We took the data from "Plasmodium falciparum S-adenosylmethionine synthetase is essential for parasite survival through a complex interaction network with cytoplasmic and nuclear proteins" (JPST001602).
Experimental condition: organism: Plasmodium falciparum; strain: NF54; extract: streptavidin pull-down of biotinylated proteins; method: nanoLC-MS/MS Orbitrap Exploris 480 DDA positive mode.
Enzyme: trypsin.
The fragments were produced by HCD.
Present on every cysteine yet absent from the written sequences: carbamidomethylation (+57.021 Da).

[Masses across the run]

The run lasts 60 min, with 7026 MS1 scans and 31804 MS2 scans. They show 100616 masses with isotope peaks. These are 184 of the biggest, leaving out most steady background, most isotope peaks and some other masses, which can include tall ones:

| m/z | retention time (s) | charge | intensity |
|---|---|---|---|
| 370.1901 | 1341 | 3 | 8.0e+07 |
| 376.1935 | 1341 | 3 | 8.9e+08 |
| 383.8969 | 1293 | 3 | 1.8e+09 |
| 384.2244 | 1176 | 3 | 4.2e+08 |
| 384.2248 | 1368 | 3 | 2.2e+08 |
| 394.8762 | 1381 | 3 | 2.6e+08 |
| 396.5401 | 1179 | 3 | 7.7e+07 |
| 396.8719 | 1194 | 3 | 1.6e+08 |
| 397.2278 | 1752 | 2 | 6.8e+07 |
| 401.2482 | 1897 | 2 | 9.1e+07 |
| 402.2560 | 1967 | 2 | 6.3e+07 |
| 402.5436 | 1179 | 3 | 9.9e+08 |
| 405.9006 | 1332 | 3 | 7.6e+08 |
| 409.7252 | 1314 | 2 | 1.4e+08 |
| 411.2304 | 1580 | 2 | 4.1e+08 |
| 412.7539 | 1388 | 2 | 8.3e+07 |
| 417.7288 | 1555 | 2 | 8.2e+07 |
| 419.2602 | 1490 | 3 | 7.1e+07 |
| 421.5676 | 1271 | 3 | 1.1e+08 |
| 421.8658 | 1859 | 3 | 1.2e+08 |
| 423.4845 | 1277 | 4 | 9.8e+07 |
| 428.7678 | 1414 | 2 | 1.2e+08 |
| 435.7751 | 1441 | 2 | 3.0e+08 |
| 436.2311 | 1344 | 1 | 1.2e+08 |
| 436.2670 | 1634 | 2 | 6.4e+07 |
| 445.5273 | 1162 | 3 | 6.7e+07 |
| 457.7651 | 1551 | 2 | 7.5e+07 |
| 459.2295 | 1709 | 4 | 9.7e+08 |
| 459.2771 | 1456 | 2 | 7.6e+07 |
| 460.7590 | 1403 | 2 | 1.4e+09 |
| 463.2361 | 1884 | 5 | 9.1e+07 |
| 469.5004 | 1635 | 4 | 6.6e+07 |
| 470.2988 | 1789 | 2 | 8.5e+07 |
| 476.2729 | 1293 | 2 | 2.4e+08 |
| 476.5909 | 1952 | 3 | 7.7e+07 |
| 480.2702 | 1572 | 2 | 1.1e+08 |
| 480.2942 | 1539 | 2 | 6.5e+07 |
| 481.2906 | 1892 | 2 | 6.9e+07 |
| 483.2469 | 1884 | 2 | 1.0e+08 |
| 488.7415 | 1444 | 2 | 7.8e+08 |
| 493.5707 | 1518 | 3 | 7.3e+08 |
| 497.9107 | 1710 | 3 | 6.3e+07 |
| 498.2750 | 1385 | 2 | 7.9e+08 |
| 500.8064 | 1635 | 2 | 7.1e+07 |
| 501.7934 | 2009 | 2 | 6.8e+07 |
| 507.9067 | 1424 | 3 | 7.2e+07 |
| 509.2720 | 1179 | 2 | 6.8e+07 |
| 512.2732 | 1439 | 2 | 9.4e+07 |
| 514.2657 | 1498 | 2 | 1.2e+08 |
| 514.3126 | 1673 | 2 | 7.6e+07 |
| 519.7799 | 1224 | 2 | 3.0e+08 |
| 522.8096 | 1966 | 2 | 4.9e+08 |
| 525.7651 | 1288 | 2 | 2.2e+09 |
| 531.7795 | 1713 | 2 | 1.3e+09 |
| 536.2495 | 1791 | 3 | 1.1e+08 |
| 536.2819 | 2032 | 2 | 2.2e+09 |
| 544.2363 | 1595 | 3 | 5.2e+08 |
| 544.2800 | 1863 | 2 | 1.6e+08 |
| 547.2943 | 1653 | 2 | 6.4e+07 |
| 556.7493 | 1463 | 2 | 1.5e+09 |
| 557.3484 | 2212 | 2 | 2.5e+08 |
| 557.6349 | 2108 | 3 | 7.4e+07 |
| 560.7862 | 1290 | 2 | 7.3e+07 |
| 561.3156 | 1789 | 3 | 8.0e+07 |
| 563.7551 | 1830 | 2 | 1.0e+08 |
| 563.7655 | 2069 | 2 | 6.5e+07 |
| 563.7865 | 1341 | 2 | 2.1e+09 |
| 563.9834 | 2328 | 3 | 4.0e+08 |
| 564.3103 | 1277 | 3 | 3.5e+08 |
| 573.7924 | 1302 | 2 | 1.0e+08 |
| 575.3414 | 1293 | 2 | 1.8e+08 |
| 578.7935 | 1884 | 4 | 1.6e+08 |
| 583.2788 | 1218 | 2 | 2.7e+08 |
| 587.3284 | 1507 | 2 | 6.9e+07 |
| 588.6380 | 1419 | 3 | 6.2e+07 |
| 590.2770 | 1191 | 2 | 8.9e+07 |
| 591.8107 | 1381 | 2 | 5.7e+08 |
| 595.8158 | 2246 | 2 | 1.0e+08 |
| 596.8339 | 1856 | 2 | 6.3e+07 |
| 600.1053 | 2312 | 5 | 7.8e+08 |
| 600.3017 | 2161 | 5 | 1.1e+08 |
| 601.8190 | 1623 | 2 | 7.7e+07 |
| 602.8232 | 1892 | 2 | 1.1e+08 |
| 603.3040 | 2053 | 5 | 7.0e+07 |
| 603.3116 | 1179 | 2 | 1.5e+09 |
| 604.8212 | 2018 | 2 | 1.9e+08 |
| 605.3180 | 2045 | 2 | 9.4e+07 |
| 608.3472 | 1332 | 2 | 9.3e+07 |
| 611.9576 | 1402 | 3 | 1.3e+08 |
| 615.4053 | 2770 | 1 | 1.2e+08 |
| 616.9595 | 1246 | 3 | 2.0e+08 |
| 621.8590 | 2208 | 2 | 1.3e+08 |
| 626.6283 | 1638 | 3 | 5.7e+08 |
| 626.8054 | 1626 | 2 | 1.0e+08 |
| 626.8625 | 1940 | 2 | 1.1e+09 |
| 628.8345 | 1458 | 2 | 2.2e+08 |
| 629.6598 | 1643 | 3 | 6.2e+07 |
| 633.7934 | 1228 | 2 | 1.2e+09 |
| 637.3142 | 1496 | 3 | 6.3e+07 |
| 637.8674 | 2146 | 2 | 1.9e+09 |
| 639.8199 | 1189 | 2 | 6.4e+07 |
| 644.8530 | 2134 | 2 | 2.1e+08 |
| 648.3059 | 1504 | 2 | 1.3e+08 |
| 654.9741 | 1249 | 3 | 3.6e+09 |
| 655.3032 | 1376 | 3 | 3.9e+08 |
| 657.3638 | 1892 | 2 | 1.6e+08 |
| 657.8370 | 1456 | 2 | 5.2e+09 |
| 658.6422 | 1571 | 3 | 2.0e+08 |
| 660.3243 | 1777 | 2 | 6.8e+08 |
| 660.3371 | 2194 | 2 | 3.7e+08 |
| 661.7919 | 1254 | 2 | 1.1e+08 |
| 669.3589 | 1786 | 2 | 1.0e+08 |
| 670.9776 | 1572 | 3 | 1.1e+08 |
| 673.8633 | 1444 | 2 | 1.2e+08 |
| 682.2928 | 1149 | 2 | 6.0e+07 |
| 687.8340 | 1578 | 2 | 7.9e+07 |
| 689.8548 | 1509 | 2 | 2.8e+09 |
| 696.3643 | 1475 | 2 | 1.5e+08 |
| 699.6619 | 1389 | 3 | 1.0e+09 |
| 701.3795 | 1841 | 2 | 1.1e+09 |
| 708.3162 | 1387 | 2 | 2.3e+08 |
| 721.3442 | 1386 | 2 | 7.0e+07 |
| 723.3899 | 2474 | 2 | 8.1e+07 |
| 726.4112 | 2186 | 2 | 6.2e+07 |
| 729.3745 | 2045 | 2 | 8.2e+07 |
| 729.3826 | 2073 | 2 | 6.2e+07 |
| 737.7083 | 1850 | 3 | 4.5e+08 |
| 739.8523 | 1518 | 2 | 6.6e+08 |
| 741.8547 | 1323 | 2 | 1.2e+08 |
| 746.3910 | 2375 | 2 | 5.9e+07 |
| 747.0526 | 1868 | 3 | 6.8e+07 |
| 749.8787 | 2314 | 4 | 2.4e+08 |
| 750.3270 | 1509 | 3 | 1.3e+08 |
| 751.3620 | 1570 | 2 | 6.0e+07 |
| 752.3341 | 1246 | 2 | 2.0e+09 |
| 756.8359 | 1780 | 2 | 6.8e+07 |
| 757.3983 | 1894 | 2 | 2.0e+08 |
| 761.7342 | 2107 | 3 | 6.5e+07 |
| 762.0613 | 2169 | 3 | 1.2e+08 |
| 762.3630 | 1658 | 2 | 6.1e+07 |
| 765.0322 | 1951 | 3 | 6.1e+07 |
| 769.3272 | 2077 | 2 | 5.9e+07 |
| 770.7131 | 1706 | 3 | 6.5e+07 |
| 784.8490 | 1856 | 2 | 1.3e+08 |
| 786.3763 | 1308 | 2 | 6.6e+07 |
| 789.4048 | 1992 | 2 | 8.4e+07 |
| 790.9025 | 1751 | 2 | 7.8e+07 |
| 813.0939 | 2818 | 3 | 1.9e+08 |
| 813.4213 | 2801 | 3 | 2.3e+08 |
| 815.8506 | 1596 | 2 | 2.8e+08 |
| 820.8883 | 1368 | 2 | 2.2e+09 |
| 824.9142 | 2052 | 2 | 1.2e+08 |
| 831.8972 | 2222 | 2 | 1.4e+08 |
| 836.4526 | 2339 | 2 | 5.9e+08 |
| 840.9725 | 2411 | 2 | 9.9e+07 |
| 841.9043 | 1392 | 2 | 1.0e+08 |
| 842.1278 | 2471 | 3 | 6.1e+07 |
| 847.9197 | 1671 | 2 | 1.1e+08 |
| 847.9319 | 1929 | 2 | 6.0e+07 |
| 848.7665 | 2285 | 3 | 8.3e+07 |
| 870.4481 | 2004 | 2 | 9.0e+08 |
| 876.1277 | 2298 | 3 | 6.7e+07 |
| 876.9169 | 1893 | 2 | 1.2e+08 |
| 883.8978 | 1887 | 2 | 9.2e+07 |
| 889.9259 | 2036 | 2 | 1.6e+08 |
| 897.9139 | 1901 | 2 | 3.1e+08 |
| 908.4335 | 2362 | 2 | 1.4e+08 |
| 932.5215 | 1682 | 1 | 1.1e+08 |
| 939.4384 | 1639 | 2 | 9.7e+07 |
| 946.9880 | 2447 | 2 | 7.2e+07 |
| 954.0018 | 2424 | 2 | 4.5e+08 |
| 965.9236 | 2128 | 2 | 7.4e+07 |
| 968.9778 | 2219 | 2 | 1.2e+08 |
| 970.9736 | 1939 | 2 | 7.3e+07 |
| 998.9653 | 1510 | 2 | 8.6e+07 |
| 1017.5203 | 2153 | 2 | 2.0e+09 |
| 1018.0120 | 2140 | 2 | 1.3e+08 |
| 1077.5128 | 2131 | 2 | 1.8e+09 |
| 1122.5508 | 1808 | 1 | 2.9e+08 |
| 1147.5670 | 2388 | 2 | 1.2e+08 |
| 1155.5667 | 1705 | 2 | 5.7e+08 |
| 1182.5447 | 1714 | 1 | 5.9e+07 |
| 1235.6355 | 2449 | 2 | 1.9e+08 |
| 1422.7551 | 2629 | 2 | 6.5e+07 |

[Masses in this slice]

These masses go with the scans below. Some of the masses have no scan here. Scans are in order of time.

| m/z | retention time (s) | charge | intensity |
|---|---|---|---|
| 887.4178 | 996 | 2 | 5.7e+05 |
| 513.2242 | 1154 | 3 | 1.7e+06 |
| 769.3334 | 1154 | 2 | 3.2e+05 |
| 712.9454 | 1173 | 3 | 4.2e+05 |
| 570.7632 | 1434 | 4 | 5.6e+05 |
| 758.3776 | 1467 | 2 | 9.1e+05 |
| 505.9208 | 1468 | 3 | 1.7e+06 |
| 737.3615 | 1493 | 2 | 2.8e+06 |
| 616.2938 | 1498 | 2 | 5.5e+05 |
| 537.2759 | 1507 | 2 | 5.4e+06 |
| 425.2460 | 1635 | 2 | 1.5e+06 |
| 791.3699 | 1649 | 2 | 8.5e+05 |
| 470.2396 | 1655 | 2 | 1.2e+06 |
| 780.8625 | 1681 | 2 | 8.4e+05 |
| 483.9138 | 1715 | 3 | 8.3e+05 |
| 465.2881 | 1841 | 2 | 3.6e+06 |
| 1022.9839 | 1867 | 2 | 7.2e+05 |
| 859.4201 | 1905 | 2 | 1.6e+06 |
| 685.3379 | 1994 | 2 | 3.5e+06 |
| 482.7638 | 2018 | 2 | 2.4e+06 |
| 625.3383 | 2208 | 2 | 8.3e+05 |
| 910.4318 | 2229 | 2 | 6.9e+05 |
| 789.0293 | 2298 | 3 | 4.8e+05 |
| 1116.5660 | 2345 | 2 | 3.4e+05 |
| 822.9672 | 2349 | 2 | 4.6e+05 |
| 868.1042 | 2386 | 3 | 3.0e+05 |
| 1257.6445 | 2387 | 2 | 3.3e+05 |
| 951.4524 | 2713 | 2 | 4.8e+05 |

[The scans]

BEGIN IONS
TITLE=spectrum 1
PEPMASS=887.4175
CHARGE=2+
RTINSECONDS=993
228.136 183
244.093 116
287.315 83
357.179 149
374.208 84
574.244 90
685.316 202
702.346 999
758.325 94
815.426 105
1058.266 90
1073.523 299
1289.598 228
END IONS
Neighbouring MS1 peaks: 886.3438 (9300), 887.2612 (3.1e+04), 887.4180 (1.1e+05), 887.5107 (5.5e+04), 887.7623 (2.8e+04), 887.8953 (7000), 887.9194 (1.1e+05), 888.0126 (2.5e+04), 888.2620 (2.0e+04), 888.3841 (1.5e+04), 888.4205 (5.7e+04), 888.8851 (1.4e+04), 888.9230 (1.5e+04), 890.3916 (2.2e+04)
Sequence: INEQSEGSNLPSEQNK
ID confidence: fairly high
Close rivals: none found
Fragment assignments: y6 = 702.346, y7 = 815.426, y10 = 1073.523, y12 = 1289.598, b2 = 228.136, b3 = 357.179, b7 = 758.325, y6-NH3 = 685.316, int(NE) = 244.093

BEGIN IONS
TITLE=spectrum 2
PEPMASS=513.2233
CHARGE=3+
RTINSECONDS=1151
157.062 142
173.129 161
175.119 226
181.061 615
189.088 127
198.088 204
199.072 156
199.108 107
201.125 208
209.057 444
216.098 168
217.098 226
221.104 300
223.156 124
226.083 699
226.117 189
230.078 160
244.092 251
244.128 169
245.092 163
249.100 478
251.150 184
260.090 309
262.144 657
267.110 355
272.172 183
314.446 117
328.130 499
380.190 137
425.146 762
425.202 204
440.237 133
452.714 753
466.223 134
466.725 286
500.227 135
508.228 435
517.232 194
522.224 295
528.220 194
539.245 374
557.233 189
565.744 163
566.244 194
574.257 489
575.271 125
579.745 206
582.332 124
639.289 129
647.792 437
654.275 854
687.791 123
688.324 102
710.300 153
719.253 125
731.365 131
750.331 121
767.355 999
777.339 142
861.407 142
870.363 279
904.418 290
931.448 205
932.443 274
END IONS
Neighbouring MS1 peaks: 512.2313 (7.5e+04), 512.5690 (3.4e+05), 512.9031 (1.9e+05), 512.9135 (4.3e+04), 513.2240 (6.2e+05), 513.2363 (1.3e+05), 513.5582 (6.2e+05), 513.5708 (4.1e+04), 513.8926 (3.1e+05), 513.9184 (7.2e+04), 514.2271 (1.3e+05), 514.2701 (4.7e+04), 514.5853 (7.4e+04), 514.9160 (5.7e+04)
Sequence: ENFNEHIDNYDK
ID confidence: high
Close rivals: none found
Fragment assignments: y2 = 262.144, y3 = 425.202, y4 = 539.245, y5 = 654.275, y6 = 767.355, y7 = 904.418, y7++ = 452.714, y8++ = 517.232, y9++ = 574.257, y10++ = 647.792, b2 = 244.092, b9++ = 557.233, y2-H2O = 244.128, y4-NH3 = 522.224, y6-NH3 = 750.331, y8-H2O++ = 508.228, y9-NH3++ = 565.744, b2-H2O = 226.083, a2 = 216.098, int(HI-CO) = 223.156, int(DN) = 230.078, int(EH-H2O) = 249.100, int(HI) = 251.150, int(EH) = 267.110, int(FNEH) = 528.220, y9-NH3++ M+1 = 566.244

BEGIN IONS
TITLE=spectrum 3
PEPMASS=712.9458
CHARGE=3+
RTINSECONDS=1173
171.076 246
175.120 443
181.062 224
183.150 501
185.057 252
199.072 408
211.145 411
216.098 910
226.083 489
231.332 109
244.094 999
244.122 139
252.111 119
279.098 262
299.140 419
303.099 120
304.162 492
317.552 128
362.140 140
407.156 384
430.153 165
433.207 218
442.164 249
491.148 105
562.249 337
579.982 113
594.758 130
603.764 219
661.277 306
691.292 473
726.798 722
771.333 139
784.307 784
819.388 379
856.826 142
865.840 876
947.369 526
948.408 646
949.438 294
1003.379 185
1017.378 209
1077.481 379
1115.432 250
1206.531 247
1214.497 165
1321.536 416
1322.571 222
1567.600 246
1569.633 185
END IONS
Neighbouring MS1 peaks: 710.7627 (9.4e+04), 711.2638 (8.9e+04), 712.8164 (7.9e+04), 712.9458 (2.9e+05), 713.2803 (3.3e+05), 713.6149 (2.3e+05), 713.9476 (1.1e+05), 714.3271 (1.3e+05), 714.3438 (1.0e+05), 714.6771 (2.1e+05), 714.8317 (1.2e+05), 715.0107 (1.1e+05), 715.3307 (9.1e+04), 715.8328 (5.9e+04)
Sequence: NEYYDMDEEEKEEEER
ID confidence: high
Close rivals: none found
Fragment assignments: y1 = 175.120, y2 = 304.162, y3 = 433.207, y4 = 562.249, y5 = 691.292, y6 = 819.388, y8 = 1077.481, y9 = 1206.531, y9++ = 603.764, y10 = 1321.536, y10++ = 661.277, y11++ = 726.798, y12 = 1567.600, y12++ = 784.307, y13++ = 865.840, y14++ = 947.369, b2 = 244.094, b3 = 407.156, y9-H2O++ = 594.758, y13-H2O++ = 856.826, y15-NH3++ = 1003.379, b2-H2O = 226.083, a2 = 216.098, int(YD) = 279.098, int(YYD) = 442.164, int(DMDE) = 491.148

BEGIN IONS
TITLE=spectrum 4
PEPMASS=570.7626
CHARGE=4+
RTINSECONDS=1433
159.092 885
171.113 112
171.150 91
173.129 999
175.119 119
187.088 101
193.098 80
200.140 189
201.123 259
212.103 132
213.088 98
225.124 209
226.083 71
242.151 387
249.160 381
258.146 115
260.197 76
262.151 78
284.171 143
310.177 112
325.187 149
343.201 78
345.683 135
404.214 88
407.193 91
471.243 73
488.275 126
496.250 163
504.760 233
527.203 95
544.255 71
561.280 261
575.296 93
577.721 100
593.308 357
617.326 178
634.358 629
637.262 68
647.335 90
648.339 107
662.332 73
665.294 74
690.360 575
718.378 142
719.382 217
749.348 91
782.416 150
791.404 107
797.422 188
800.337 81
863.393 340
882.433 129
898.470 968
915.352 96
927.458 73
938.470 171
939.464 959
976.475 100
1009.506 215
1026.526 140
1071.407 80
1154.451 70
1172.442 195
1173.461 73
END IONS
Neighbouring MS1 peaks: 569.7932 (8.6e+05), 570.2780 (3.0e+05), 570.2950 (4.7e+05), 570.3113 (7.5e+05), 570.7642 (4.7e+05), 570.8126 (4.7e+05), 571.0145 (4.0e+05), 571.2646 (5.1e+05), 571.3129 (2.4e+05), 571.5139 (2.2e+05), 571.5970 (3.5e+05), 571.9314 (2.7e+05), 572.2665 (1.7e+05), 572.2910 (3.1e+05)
Sequence: TPDHADYDSSTIWTPPPDHK
ID confidence: fairly high
Close rivals: none found
Fragment assignments: y2 = 284.171, y4 = 496.250, y5 = 593.308, y6 = 690.360, y6++ = 345.683, y7 = 791.404, b6 = 637.262, b8 = 915.352, y5-H2O = 575.296, b10-H2O = 1071.407, b11-H2O = 1172.442, a2 = 171.113, int(PPPD) = 407.193, int(PPPDH) = 544.255, immonium W = 159.092
Probably co-isolated: IQTYPNIYK (2+, m/z 570.31): b2 = 242.151, y2 = 310.177, b3 = 343.201, y5 = 634.358, y6 = 797.422, y7 = 898.470, y8 = 1026.526

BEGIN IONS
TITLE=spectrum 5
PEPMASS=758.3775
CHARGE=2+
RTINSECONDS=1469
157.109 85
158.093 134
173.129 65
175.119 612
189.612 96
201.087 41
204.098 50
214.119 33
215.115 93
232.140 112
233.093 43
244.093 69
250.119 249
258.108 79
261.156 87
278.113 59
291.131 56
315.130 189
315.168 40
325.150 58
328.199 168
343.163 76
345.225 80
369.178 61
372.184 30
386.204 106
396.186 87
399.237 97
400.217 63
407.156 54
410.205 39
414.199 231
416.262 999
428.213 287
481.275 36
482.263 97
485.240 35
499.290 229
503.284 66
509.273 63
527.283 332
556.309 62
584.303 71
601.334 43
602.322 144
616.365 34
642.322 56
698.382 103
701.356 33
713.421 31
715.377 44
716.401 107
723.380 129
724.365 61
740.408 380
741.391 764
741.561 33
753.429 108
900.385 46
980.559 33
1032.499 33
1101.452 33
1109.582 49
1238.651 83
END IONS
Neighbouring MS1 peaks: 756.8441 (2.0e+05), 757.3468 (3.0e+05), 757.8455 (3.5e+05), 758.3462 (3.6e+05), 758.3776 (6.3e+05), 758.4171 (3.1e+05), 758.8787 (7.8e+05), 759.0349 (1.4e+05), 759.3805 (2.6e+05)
Sequence: NYEENIHILENK
ID confidence: fairly high
Close rivals: none found
Fragment assignments: y2 = 261.156, y4 = 503.284, y5 = 616.365, y6 = 753.429, y8 = 980.559, y9 = 1109.582, y10 = 1238.651, y11++ = 701.356, b2 = 278.113, b3 = 407.156, b7 = 900.385, y3-H2O = 372.184, y8-NH3++ = 482.263, a2 = 250.119

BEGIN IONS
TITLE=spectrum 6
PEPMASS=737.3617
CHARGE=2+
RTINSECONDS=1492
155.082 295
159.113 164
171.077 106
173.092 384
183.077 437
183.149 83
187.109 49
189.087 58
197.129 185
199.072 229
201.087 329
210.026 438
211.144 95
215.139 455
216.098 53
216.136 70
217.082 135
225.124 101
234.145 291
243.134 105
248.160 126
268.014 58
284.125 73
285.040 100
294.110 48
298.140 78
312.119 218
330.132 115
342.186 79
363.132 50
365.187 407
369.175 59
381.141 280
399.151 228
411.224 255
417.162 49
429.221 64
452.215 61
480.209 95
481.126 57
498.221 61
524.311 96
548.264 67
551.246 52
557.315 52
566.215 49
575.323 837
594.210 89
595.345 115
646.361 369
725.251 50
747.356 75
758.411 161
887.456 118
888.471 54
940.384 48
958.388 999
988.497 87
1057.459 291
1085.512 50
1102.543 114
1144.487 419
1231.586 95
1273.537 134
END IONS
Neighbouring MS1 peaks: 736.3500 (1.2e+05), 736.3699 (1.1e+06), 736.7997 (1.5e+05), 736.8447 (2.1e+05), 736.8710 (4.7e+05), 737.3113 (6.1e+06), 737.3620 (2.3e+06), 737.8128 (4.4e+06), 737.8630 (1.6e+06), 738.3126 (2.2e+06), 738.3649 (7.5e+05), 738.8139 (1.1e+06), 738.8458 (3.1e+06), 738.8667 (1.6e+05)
Sequence: ELENTEYAIYTK
ID confidence: high
Close rivals: none found
Fragment assignments: y2 = 248.160, y3 = 411.224, y4 = 524.311, y5 = 595.345, y6 = 758.411, y7 = 887.456, y8 = 988.497, y9 = 1102.543, y10 = 1231.586, b2 = 243.134, y9-NH3 = 1085.512, b2-H2O = 225.124, a2 = 215.139

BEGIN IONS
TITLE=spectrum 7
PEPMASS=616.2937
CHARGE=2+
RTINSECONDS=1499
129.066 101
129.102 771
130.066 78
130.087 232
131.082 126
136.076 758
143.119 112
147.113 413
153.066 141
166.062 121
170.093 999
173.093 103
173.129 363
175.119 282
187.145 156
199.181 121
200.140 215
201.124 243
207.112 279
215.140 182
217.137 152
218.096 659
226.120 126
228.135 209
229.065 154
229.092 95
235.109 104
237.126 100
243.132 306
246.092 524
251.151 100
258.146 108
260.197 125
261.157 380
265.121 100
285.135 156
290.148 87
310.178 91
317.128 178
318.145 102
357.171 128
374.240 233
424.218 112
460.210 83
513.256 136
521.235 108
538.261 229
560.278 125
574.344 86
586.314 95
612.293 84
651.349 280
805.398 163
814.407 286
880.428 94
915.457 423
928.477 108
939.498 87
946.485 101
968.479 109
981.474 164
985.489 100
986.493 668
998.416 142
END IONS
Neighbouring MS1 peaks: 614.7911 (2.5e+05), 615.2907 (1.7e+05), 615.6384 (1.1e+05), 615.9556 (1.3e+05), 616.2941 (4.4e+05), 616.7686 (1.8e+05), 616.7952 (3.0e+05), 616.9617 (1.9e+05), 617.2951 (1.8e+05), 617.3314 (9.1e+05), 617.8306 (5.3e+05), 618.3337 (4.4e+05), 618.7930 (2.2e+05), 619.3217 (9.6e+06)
Sequence: NMATYLNNYK
ID confidence: high
Close rivals: none found
Fragment assignments: y1 = 147.113, y2 = 310.178, y3 = 424.218, y4 = 538.261, y5 = 651.349, y6 = 814.407, y7 = 915.457, y8 = 986.493, b2 = 246.092, b3 = 317.128, y1-H2O = 129.102, y1-NH3 = 130.087, y4-NH3 = 521.235, y8-H2O = 968.479, b2-NH3 = 229.065, a2 = 218.096, immonium Y = 136.076

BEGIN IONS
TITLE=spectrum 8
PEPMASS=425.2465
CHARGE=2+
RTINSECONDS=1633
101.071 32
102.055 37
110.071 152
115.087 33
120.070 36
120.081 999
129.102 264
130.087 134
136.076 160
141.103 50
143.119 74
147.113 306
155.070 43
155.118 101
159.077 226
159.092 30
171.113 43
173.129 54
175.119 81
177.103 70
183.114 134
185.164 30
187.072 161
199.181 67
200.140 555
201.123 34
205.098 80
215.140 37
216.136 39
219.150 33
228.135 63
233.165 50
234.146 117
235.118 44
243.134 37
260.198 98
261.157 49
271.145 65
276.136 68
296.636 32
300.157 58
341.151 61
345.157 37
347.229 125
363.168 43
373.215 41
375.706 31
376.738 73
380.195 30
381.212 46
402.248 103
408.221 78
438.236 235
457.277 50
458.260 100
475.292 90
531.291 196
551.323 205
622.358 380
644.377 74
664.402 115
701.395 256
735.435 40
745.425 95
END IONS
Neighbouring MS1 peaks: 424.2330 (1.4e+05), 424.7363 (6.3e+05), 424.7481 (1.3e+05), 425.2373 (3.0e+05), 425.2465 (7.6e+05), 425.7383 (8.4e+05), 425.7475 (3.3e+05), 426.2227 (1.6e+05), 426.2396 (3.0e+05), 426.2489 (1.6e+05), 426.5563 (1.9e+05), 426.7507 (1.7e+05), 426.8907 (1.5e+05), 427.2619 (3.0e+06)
Sequence: NLFQSIK
ID confidence: fairly high
Close rivals: none found
Fragment assignments: y1 = 147.113, y2 = 260.198, y3 = 347.229, y4 = 475.292, y5 = 622.358, y6 = 735.435, b2 = 228.135, y1-H2O = 129.102, y1-NH3 = 130.087, y4-H2O = 457.277, y4-NH3 = 458.260, a2 = 200.140, int(SI-CO) = 173.129, int(SI-H2O) = 183.114, int(SI) = 201.123, int(FQ) = 276.136, int(FQS-H2O) = 345.157, int(FQS) = 363.168, immonium Q = 101.071, immonium F = 120.081
Probably co-isolated: DALIGFSK (2+, m/z 425.74): b2 = 187.072, y2 = 234.146, b3 = 300.157, y3 = 381.212, y4 = 438.236, y5 = 551.323, y6 = 664.402

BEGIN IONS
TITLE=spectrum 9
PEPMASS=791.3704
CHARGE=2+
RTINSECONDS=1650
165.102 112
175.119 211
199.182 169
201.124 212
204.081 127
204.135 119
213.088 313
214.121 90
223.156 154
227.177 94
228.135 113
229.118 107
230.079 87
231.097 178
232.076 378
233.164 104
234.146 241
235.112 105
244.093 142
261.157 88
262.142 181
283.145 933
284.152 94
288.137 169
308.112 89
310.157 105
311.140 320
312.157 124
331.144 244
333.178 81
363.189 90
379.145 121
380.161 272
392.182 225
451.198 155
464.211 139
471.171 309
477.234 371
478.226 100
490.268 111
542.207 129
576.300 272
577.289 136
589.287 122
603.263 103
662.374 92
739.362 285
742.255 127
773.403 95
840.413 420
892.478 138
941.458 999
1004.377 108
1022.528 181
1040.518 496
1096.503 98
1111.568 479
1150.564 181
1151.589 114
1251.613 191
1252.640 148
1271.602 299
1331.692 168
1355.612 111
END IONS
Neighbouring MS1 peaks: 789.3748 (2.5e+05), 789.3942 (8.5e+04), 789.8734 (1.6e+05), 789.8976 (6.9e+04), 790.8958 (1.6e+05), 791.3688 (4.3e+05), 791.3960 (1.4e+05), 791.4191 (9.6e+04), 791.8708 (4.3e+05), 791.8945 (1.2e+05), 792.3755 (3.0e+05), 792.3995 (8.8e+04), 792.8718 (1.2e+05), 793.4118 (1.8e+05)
Sequence: YFCAVTTYVNESK
ID confidence: high
Close rivals: none found
Fragment assignments: y2 = 234.146, y3 = 363.189, y4 = 477.234, y5 = 576.300, y6 = 739.362, y7 = 840.413, y8 = 941.458, y10 = 1111.568, y11 = 1271.602, b2 = 311.140, b3 = 471.171, b4 = 542.207, y9-H2O = 1022.528, a2 = 283.145, int(VT) = 201.124, int(CA-CO) = 204.081, int(VN) = 214.121, int(CA) = 232.076, int(NE) = 244.093, int(CAV) = 331.144, int(FCA) = 379.145

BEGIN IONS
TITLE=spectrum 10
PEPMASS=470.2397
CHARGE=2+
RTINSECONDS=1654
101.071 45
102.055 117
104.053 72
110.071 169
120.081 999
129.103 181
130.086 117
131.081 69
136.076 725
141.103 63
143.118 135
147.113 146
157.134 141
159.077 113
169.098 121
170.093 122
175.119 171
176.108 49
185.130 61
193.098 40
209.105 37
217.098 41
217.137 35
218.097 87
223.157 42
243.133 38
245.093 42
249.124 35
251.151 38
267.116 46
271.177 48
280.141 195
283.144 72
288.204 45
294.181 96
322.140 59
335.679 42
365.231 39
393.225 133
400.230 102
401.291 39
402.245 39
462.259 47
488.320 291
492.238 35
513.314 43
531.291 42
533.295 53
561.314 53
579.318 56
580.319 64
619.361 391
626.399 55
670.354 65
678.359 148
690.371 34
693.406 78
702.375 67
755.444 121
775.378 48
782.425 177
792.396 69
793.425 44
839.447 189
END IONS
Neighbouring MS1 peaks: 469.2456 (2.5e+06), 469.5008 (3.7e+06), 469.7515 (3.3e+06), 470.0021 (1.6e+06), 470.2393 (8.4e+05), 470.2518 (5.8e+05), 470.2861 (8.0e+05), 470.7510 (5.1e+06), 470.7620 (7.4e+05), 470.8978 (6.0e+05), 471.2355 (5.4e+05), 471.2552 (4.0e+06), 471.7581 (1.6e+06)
Sequence: FNFENIR
ID confidence: high
Close rivals: none found
Fragment assignments: y1 = 175.119, y2 = 288.204, y3 = 402.245, y4 = 531.291, y5 = 678.359, y6 = 792.396, y2-NH3 = 271.177, y6-NH3 = 775.378, b2-NH3 = 245.093, immonium E = 102.055, immonium F = 120.081

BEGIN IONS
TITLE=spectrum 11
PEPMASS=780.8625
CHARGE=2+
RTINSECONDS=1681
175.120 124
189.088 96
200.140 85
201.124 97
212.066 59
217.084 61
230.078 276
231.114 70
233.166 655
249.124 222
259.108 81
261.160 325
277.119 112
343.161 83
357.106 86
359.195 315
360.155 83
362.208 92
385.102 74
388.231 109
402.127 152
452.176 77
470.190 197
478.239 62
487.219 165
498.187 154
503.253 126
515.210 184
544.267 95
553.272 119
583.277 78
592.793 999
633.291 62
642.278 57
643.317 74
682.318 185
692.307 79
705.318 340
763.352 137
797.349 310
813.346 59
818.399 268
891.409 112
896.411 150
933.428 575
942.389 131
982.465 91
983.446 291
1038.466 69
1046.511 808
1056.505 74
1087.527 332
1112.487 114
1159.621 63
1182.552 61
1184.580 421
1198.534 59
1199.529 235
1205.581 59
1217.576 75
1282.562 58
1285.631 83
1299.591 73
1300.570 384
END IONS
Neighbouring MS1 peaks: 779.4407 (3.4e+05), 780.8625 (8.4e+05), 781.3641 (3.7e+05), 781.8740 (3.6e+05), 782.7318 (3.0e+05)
Sequence: GDDNIIDISDDNVR
ID confidence: high
Close rivals: none found
Fragment assignments: y1 = 175.120, y3 = 388.231, y4 = 503.253, y6 = 705.318, y7 = 818.399, y8 = 933.428, y9 = 1046.511, b4 = 402.127, b5 = 515.210, b4-NH3 = 385.102, b5-NH3 = 498.187, int(DNI) = 343.161

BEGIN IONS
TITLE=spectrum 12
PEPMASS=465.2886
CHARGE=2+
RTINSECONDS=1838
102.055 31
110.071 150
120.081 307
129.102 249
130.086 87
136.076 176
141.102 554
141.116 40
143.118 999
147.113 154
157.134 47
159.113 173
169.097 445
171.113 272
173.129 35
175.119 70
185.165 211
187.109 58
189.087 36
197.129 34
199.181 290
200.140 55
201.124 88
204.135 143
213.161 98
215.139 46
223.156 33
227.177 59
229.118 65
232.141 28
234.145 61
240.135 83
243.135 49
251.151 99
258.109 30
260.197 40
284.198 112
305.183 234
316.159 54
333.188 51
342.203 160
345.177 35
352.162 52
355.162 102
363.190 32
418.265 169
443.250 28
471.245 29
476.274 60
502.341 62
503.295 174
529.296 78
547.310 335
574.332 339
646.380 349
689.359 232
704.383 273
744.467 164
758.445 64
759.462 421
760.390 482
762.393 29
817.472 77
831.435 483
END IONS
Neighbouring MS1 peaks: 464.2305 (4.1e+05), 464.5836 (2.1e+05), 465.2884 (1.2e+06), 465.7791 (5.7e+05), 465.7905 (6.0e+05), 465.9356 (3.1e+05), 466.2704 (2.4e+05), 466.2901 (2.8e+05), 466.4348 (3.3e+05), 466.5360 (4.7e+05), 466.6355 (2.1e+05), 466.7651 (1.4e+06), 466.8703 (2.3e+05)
Sequence: GILVELTGK
ID confidence: high
Close rivals: none found
Fragment assignments: y1 = 147.113, y2 = 204.135, y3 = 305.183, y4 = 418.265, y5 = 547.310, y6 = 646.380, y7 = 759.462, b2 = 171.113, b3 = 284.198, y1-H2O = 129.102, y1-NH3 = 130.086, y2-NH3 = 187.109, y4-NH3++ = 201.124, y5-H2O = 529.296, a2 = 143.118, int(LVE) = 342.203, int(VELT) = 443.250, immonium E = 102.055

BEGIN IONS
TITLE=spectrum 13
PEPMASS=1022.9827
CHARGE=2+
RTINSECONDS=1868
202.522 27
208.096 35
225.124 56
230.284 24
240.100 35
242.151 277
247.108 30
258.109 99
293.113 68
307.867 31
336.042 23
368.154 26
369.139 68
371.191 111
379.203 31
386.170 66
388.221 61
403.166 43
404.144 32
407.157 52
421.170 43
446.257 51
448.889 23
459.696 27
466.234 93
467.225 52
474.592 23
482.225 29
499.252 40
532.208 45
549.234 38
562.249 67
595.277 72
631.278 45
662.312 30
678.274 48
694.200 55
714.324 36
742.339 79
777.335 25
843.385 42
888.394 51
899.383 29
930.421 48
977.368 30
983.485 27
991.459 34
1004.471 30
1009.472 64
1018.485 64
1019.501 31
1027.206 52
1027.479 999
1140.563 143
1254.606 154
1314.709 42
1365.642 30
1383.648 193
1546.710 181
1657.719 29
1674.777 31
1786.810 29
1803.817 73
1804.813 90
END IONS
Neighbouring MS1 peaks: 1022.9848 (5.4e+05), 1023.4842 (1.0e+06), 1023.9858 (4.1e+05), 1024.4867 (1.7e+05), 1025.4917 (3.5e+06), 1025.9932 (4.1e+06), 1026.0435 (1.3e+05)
Sequence: IQEQYENLPSTFESTMK
ID confidence: high
Close rivals: none found
Fragment assignments: y3 = 379.203, y4 = 466.234, y5 = 595.277, y6 = 742.339, y7 = 843.385, y8 = 930.421, y9 = 1027.479, y10 = 1140.563, y11 = 1254.606, y12 = 1383.648, y13 = 1546.710, y14 = 1674.777, y15 = 1803.817, b2 = 242.151, b3 = 371.191, b4 = 499.252, b5 = 662.312, b8 = 1018.485, y9-H2O = 1009.472, y12-H2O = 1365.642, b2-NH3 = 225.124, b4-NH3 = 482.225, int(QE-H2O) = 240.100, int(QE) = 258.109, int(YE) = 293.113, int(QEQ-H2O) = 368.154, int(QEQ) = 386.170, int(YEN) = 407.157, int(EQY) = 421.170, int(QEQY) = 549.234, int(PSTFE) = 562.249, y15 M+1 = 1804.813

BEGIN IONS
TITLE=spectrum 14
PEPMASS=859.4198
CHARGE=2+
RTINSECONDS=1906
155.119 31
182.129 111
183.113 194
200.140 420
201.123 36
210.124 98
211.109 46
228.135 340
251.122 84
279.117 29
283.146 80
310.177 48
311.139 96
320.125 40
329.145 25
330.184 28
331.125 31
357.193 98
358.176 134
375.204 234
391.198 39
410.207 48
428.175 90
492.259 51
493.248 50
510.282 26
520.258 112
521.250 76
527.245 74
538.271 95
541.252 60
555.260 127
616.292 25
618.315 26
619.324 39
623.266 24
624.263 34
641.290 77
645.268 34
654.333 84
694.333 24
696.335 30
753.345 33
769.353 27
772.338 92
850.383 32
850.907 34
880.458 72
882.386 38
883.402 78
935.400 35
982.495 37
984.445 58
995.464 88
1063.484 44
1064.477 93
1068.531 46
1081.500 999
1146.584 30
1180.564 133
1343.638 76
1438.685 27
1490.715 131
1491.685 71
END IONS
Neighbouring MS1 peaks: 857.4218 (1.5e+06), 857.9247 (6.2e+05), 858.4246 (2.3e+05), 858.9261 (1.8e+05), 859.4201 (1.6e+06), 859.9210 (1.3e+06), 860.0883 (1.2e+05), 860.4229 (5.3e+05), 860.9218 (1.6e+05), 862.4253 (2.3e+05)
Sequence: QVFYVPTNDVNMYK
ID confidence: high
Close rivals: none found
Fragment assignments: y2 = 310.177, y4 = 555.260, y5 = 654.333, y6 = 769.353, y7 = 883.402, y8 = 984.445, y9 = 1081.500, y9++ = 541.252, y10 = 1180.564, y11 = 1343.638, y12 = 1490.715, b2 = 228.135, b3 = 375.204, b4 = 538.271, y9-H2O = 1063.484, y9-NH3 = 1064.477, b2-H2O = 210.124, b2-NH3 = 211.109, b3-H2O = 357.193, b3-NH3 = 358.176, b4-H2O = 520.258, b5-H2O = 619.324, a2 = 200.140, precursor-NH3++ = 850.907, int(FY-CO) = 283.146, int(FY) = 311.139, int(NDV) = 329.145, int(TND) = 331.125, int(VFY) = 410.207, int(PTNDV) = 527.245, int(PTNDVN) = 641.290

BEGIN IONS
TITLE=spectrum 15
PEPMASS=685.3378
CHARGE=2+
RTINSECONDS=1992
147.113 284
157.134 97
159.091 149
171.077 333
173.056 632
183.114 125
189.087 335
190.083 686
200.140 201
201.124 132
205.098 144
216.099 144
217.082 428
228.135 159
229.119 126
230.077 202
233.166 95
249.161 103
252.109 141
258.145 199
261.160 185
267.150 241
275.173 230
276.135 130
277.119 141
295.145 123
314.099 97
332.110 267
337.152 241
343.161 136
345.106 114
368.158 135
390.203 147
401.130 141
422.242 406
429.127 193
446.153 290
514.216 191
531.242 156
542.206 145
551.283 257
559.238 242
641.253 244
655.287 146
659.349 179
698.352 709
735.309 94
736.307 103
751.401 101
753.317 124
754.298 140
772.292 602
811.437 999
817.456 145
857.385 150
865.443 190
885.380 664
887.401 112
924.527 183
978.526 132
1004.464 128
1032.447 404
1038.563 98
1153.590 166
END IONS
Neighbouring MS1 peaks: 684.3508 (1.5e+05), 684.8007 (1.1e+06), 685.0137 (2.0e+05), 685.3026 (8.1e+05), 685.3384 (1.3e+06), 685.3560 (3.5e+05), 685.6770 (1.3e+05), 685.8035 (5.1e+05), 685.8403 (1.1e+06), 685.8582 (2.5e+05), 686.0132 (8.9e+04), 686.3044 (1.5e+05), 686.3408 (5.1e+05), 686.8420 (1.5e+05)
Sequence: TDDNIIFEFQK
ID confidence: high
Close rivals: none found
Fragment assignments: y1 = 147.113, y2 = 275.173, y3 = 422.242, y4 = 551.283, y5 = 698.352, y6 = 811.437, y7 = 924.527, y8 = 1038.563, y9 = 1153.590, b2 = 217.082, b3 = 332.110, b4 = 446.153, b5 = 559.238, y2-NH3 = 258.145, b3-H2O = 314.099, b4-NH3 = 429.127, b5-NH3 = 542.206, a2 = 189.087, a5 = 531.242, int(DNI) = 343.161, int(DDN) = 345.106, int(IFE) = 390.203

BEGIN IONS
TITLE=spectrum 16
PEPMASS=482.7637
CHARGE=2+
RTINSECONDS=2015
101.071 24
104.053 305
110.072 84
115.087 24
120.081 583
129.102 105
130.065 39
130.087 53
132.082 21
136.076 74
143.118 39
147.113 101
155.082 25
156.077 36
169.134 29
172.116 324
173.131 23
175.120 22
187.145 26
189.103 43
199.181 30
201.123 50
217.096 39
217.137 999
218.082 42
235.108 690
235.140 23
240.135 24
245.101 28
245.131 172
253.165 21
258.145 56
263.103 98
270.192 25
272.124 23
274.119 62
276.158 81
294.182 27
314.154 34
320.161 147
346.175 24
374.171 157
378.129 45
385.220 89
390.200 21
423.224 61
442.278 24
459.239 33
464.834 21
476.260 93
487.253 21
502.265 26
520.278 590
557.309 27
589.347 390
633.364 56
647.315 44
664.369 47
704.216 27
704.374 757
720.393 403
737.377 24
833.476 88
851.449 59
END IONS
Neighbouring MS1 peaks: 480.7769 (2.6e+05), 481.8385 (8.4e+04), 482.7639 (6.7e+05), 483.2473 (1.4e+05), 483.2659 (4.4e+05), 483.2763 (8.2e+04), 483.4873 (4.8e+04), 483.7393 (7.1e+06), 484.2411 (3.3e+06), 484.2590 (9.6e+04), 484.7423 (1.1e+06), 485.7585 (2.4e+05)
Sequence: MISLPFEK
ID confidence: high
Close rivals: none found
Fragment assignments: y1 = 147.113, y2 = 276.158, y3 = 423.224, y4 = 520.278, y5 = 633.364, y6 = 720.393, y7 = 833.476, b2 = 245.131, y1-H2O = 129.102, y1-NH3 = 130.087, y2-H2O = 258.145, y4-H2O = 502.265, b3-H2O = 314.154, a2 = 217.137, int(IS-CO) = 173.131, int(IS) = 201.123, int(PFE) = 374.171, int(LPFE) = 487.253, immonium M = 104.053, immonium F = 120.081

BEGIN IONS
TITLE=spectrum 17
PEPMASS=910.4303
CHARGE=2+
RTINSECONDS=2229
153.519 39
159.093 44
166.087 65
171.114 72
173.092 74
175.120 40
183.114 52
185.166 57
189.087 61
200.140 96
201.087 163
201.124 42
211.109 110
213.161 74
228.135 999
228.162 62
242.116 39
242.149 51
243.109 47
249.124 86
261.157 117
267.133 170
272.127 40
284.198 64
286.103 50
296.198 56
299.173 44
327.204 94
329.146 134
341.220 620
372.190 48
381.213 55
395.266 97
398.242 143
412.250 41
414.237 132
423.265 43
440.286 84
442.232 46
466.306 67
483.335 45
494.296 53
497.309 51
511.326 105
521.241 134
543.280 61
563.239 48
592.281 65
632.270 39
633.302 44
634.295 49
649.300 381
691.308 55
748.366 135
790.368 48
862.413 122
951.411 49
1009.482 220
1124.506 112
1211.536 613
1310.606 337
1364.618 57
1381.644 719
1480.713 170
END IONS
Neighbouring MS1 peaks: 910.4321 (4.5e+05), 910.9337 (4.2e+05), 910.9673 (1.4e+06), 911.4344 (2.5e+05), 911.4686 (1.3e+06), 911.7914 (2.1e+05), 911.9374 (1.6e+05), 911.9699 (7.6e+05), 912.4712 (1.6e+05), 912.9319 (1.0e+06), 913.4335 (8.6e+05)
Sequence: not identified
Several fragments fit a peptide of similar m/z: LNLVAVSDFNVGAMENK (2+, m/z 910.97): b2 = 228.135, y2 = 261.157, b3 = 341.220, b4 = 440.286, b5 = 511.326, y4 = 521.241, y6 = 649.300, y7 = 748.366, y8 = 862.413, y9 = 1009.482, y10 = 1124.506, y11 = 1211.536, y12 = 1310.606, y13 = 1381.644, y14 = 1480.713

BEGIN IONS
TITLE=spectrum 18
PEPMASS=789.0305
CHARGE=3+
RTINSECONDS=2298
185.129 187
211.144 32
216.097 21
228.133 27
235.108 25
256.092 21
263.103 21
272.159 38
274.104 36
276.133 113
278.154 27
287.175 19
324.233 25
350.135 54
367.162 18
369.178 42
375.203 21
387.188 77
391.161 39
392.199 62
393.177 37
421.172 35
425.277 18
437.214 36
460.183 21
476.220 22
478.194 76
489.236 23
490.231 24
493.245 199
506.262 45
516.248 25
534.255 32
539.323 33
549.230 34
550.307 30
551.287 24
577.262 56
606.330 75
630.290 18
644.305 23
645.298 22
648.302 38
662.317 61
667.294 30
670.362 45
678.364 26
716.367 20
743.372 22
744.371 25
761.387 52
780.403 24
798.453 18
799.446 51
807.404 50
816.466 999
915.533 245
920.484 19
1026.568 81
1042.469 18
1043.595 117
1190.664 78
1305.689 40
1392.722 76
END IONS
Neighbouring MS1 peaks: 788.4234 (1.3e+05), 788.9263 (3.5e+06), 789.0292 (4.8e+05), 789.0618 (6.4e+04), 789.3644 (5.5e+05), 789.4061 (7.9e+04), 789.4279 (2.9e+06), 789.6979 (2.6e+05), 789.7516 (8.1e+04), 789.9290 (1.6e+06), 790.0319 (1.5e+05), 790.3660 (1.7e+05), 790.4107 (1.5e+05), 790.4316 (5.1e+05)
Sequence: HADILQEINECDFLFEDEK
ID confidence: fairly high
Close rivals: none found
Fragment assignments: y5 = 667.294, y8 = 1042.469, b4 = 437.214, b5 = 550.307, b6 = 678.364, b7 = 807.404, b8 = 920.484

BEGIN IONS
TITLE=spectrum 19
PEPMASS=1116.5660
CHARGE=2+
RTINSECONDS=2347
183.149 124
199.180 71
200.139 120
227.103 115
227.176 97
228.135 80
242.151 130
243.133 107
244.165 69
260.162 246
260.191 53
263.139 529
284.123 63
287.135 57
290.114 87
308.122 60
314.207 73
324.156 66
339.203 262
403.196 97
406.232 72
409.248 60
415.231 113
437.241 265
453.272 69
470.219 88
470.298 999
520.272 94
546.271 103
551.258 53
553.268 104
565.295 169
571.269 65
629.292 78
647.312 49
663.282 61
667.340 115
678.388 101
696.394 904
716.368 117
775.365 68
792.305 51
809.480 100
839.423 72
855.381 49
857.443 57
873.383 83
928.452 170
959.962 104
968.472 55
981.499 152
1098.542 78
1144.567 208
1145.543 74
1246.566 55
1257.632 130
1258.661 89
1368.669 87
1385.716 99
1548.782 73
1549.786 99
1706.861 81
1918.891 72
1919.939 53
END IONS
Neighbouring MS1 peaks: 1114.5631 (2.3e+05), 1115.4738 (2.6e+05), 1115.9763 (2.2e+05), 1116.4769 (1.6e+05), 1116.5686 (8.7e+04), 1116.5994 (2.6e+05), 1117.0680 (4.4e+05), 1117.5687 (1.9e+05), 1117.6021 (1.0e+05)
Sequence: ILSPDGTYQLYSNIFNATSK
ID confidence: high
Close rivals: none found
Fragment assignments: y4 = 406.232, y5 = 520.272, y6 = 667.340, y9 = 981.499, y10 = 1144.567, y11 = 1257.632, y12 = 1385.716, y13 = 1548.782, y15 = 1706.861, y17 = 1918.891, y17++ = 959.962, b2 = 227.176, b3 = 314.207, y12-NH3 = 1368.669, b6-H2O = 565.295, a2 = 199.180, int(NAT) = 287.135, y13 M+1 = 1549.786

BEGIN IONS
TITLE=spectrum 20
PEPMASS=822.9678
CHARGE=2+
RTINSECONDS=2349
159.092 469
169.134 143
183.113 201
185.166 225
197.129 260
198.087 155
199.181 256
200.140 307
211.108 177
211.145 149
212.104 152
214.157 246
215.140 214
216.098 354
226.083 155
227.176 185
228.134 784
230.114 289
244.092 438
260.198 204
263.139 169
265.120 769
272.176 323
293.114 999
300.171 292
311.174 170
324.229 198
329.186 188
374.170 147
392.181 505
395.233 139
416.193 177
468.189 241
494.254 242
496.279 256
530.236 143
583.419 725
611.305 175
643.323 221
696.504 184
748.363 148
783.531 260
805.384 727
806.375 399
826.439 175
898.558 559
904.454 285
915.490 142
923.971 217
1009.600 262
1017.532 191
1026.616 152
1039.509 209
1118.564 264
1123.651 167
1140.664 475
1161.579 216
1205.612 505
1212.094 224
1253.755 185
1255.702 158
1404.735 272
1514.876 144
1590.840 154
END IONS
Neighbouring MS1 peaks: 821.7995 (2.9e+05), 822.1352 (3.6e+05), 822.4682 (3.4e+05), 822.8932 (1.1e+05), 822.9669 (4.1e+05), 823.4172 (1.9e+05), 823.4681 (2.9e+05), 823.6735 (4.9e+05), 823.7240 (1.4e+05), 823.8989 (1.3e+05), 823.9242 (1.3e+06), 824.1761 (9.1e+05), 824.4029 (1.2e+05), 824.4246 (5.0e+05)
Sequence: EYVLNQN[+0.9840]SLPLLLK
ID confidence: high
Close rivals: none found
Fragment assignments: y2 = 260.198, y5 = 583.419, y6 = 696.504, y7 = 783.531, y8 = 898.558, y9 = 1026.616, y10 = 1140.664, y11 = 1253.755, b2 = 293.114, b3 = 392.181, y9-NH3 = 1009.600, y10-NH3 = 1123.651, b3-H2O = 374.170, a2 = 265.120, int(LPL) = 324.229

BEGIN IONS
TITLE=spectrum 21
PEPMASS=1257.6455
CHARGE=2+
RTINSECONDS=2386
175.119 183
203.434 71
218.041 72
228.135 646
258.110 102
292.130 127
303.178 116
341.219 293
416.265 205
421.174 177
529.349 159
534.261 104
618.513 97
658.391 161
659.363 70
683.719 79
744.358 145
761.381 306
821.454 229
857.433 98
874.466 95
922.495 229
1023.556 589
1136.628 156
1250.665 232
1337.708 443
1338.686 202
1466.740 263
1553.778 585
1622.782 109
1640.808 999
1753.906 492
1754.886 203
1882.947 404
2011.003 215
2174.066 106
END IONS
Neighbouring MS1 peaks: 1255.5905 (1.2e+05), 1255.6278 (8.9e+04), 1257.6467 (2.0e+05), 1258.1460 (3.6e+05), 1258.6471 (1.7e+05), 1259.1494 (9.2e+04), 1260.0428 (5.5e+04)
Sequence: LNIYQELSSESNITTYEIIQR
ID confidence: high
Close rivals: none found
Fragment assignments: y1 = 175.119, y2 = 303.178, y3 = 416.265, y4 = 529.349, y5 = 658.391, y6 = 821.454, y7 = 922.495, y8 = 1023.556, y9 = 1136.628, y10 = 1250.665, y11 = 1337.708, y12 = 1466.740, y13 = 1553.778, y14 = 1640.808, y15 = 1753.906, y16 = 1882.947, y17 = 2011.003, y18 = 2174.066, b2 = 228.135, b3 = 341.219, b6 = 761.381, b7 = 874.466, y14-H2O = 1622.782, b6-NH3 = 744.358, b7-NH3 = 857.433, int(QE) = 258.110, int(YQ) = 292.130, int(YQE) = 421.174

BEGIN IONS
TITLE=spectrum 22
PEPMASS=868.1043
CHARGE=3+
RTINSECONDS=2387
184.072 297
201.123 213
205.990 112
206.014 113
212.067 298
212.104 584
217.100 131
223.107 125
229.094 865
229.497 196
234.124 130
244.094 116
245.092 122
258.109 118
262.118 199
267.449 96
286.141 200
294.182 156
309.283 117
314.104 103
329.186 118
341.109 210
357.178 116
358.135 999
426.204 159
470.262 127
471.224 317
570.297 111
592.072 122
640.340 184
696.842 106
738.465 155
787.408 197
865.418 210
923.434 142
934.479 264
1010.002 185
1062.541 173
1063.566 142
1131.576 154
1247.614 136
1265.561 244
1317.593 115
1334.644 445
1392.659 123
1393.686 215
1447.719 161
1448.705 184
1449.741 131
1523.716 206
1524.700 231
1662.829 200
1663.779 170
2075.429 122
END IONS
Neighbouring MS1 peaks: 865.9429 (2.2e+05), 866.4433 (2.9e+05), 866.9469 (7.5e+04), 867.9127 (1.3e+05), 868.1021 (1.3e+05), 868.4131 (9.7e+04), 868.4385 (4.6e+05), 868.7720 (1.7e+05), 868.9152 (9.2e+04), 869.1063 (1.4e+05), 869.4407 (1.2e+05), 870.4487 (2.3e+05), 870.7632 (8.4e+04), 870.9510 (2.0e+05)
Sequence: NNEIIDIQNTLSNAQFFENLHK
ID confidence: high
Close rivals: none found
Fragment assignments: y5 = 640.340, y6 = 787.408, y7 = 934.479, y8 = 1062.541, y10 = 1247.614, y11 = 1334.644, y12 = 1447.719, y14 = 1662.829, y17++ = 1010.002, b2 = 229.094, b3 = 358.135, b4 = 471.224, b2-NH3 = 212.067, b3-NH3 = 341.109, b8-NH3 = 923.434, b14-NH3 = 1523.716, int(LS) = 201.123, int(NE) = 244.094, int(NEI) = 357.178, int(NEII) = 470.262

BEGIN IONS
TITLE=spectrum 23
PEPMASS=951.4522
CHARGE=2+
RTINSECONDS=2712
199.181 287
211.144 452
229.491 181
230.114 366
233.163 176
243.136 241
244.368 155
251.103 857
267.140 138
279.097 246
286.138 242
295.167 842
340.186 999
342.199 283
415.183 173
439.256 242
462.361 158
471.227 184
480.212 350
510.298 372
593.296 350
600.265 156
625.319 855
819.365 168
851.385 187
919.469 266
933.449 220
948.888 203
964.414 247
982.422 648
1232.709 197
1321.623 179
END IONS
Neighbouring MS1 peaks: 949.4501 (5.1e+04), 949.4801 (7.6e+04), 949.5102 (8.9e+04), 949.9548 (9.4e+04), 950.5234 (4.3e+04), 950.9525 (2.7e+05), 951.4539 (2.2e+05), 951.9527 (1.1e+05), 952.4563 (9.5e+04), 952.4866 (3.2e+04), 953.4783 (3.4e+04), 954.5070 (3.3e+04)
Sequence: unidentified

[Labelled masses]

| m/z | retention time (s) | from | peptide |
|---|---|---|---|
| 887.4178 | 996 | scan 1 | INEQSEGSNLPSEQNK |
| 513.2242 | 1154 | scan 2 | ENFNEHIDNYDK |
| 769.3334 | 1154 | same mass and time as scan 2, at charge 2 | ENFNEHIDNYDK |
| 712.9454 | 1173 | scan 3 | NEYYDMDEEEKEEEER |
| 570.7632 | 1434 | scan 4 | TPDHADYDSSTIWTPPPDHK |
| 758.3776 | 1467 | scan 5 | NYEENIHILENK |
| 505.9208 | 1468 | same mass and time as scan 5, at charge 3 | NYEENIHILENK |
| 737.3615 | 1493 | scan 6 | ELENTEYAIYTK |
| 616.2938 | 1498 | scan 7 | NMATYLNNYK |
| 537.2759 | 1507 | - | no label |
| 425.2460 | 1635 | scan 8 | NLFQSIK |
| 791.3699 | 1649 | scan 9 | YFCAVTTYVNESK |
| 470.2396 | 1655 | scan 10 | FNFENIR |
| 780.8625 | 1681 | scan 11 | GDDNIIDISDDNVR |
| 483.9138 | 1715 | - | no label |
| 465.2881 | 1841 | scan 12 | GILVELTGK |
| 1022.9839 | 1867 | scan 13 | IQEQYENLPSTFESTMK |
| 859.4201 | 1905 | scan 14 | QVFYVPTNDVNMYK |
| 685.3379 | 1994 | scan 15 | TDDNIIFEFQK |
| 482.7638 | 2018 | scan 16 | MISLPFEK |
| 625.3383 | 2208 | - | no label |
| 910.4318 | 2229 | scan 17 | no label |
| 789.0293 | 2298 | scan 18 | HADILQEINECDFLFEDEK |
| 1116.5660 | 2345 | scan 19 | ILSPDGTYQLYSNIFNATSK |
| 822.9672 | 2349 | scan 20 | EYVLNQN[+0.9840]SLPLLLK |
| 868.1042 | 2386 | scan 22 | NNEIIDIQNTLSNAQFFENLHK |
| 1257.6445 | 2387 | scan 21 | LNIYQELSSESNITTYEIIQR |
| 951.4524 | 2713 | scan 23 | no label |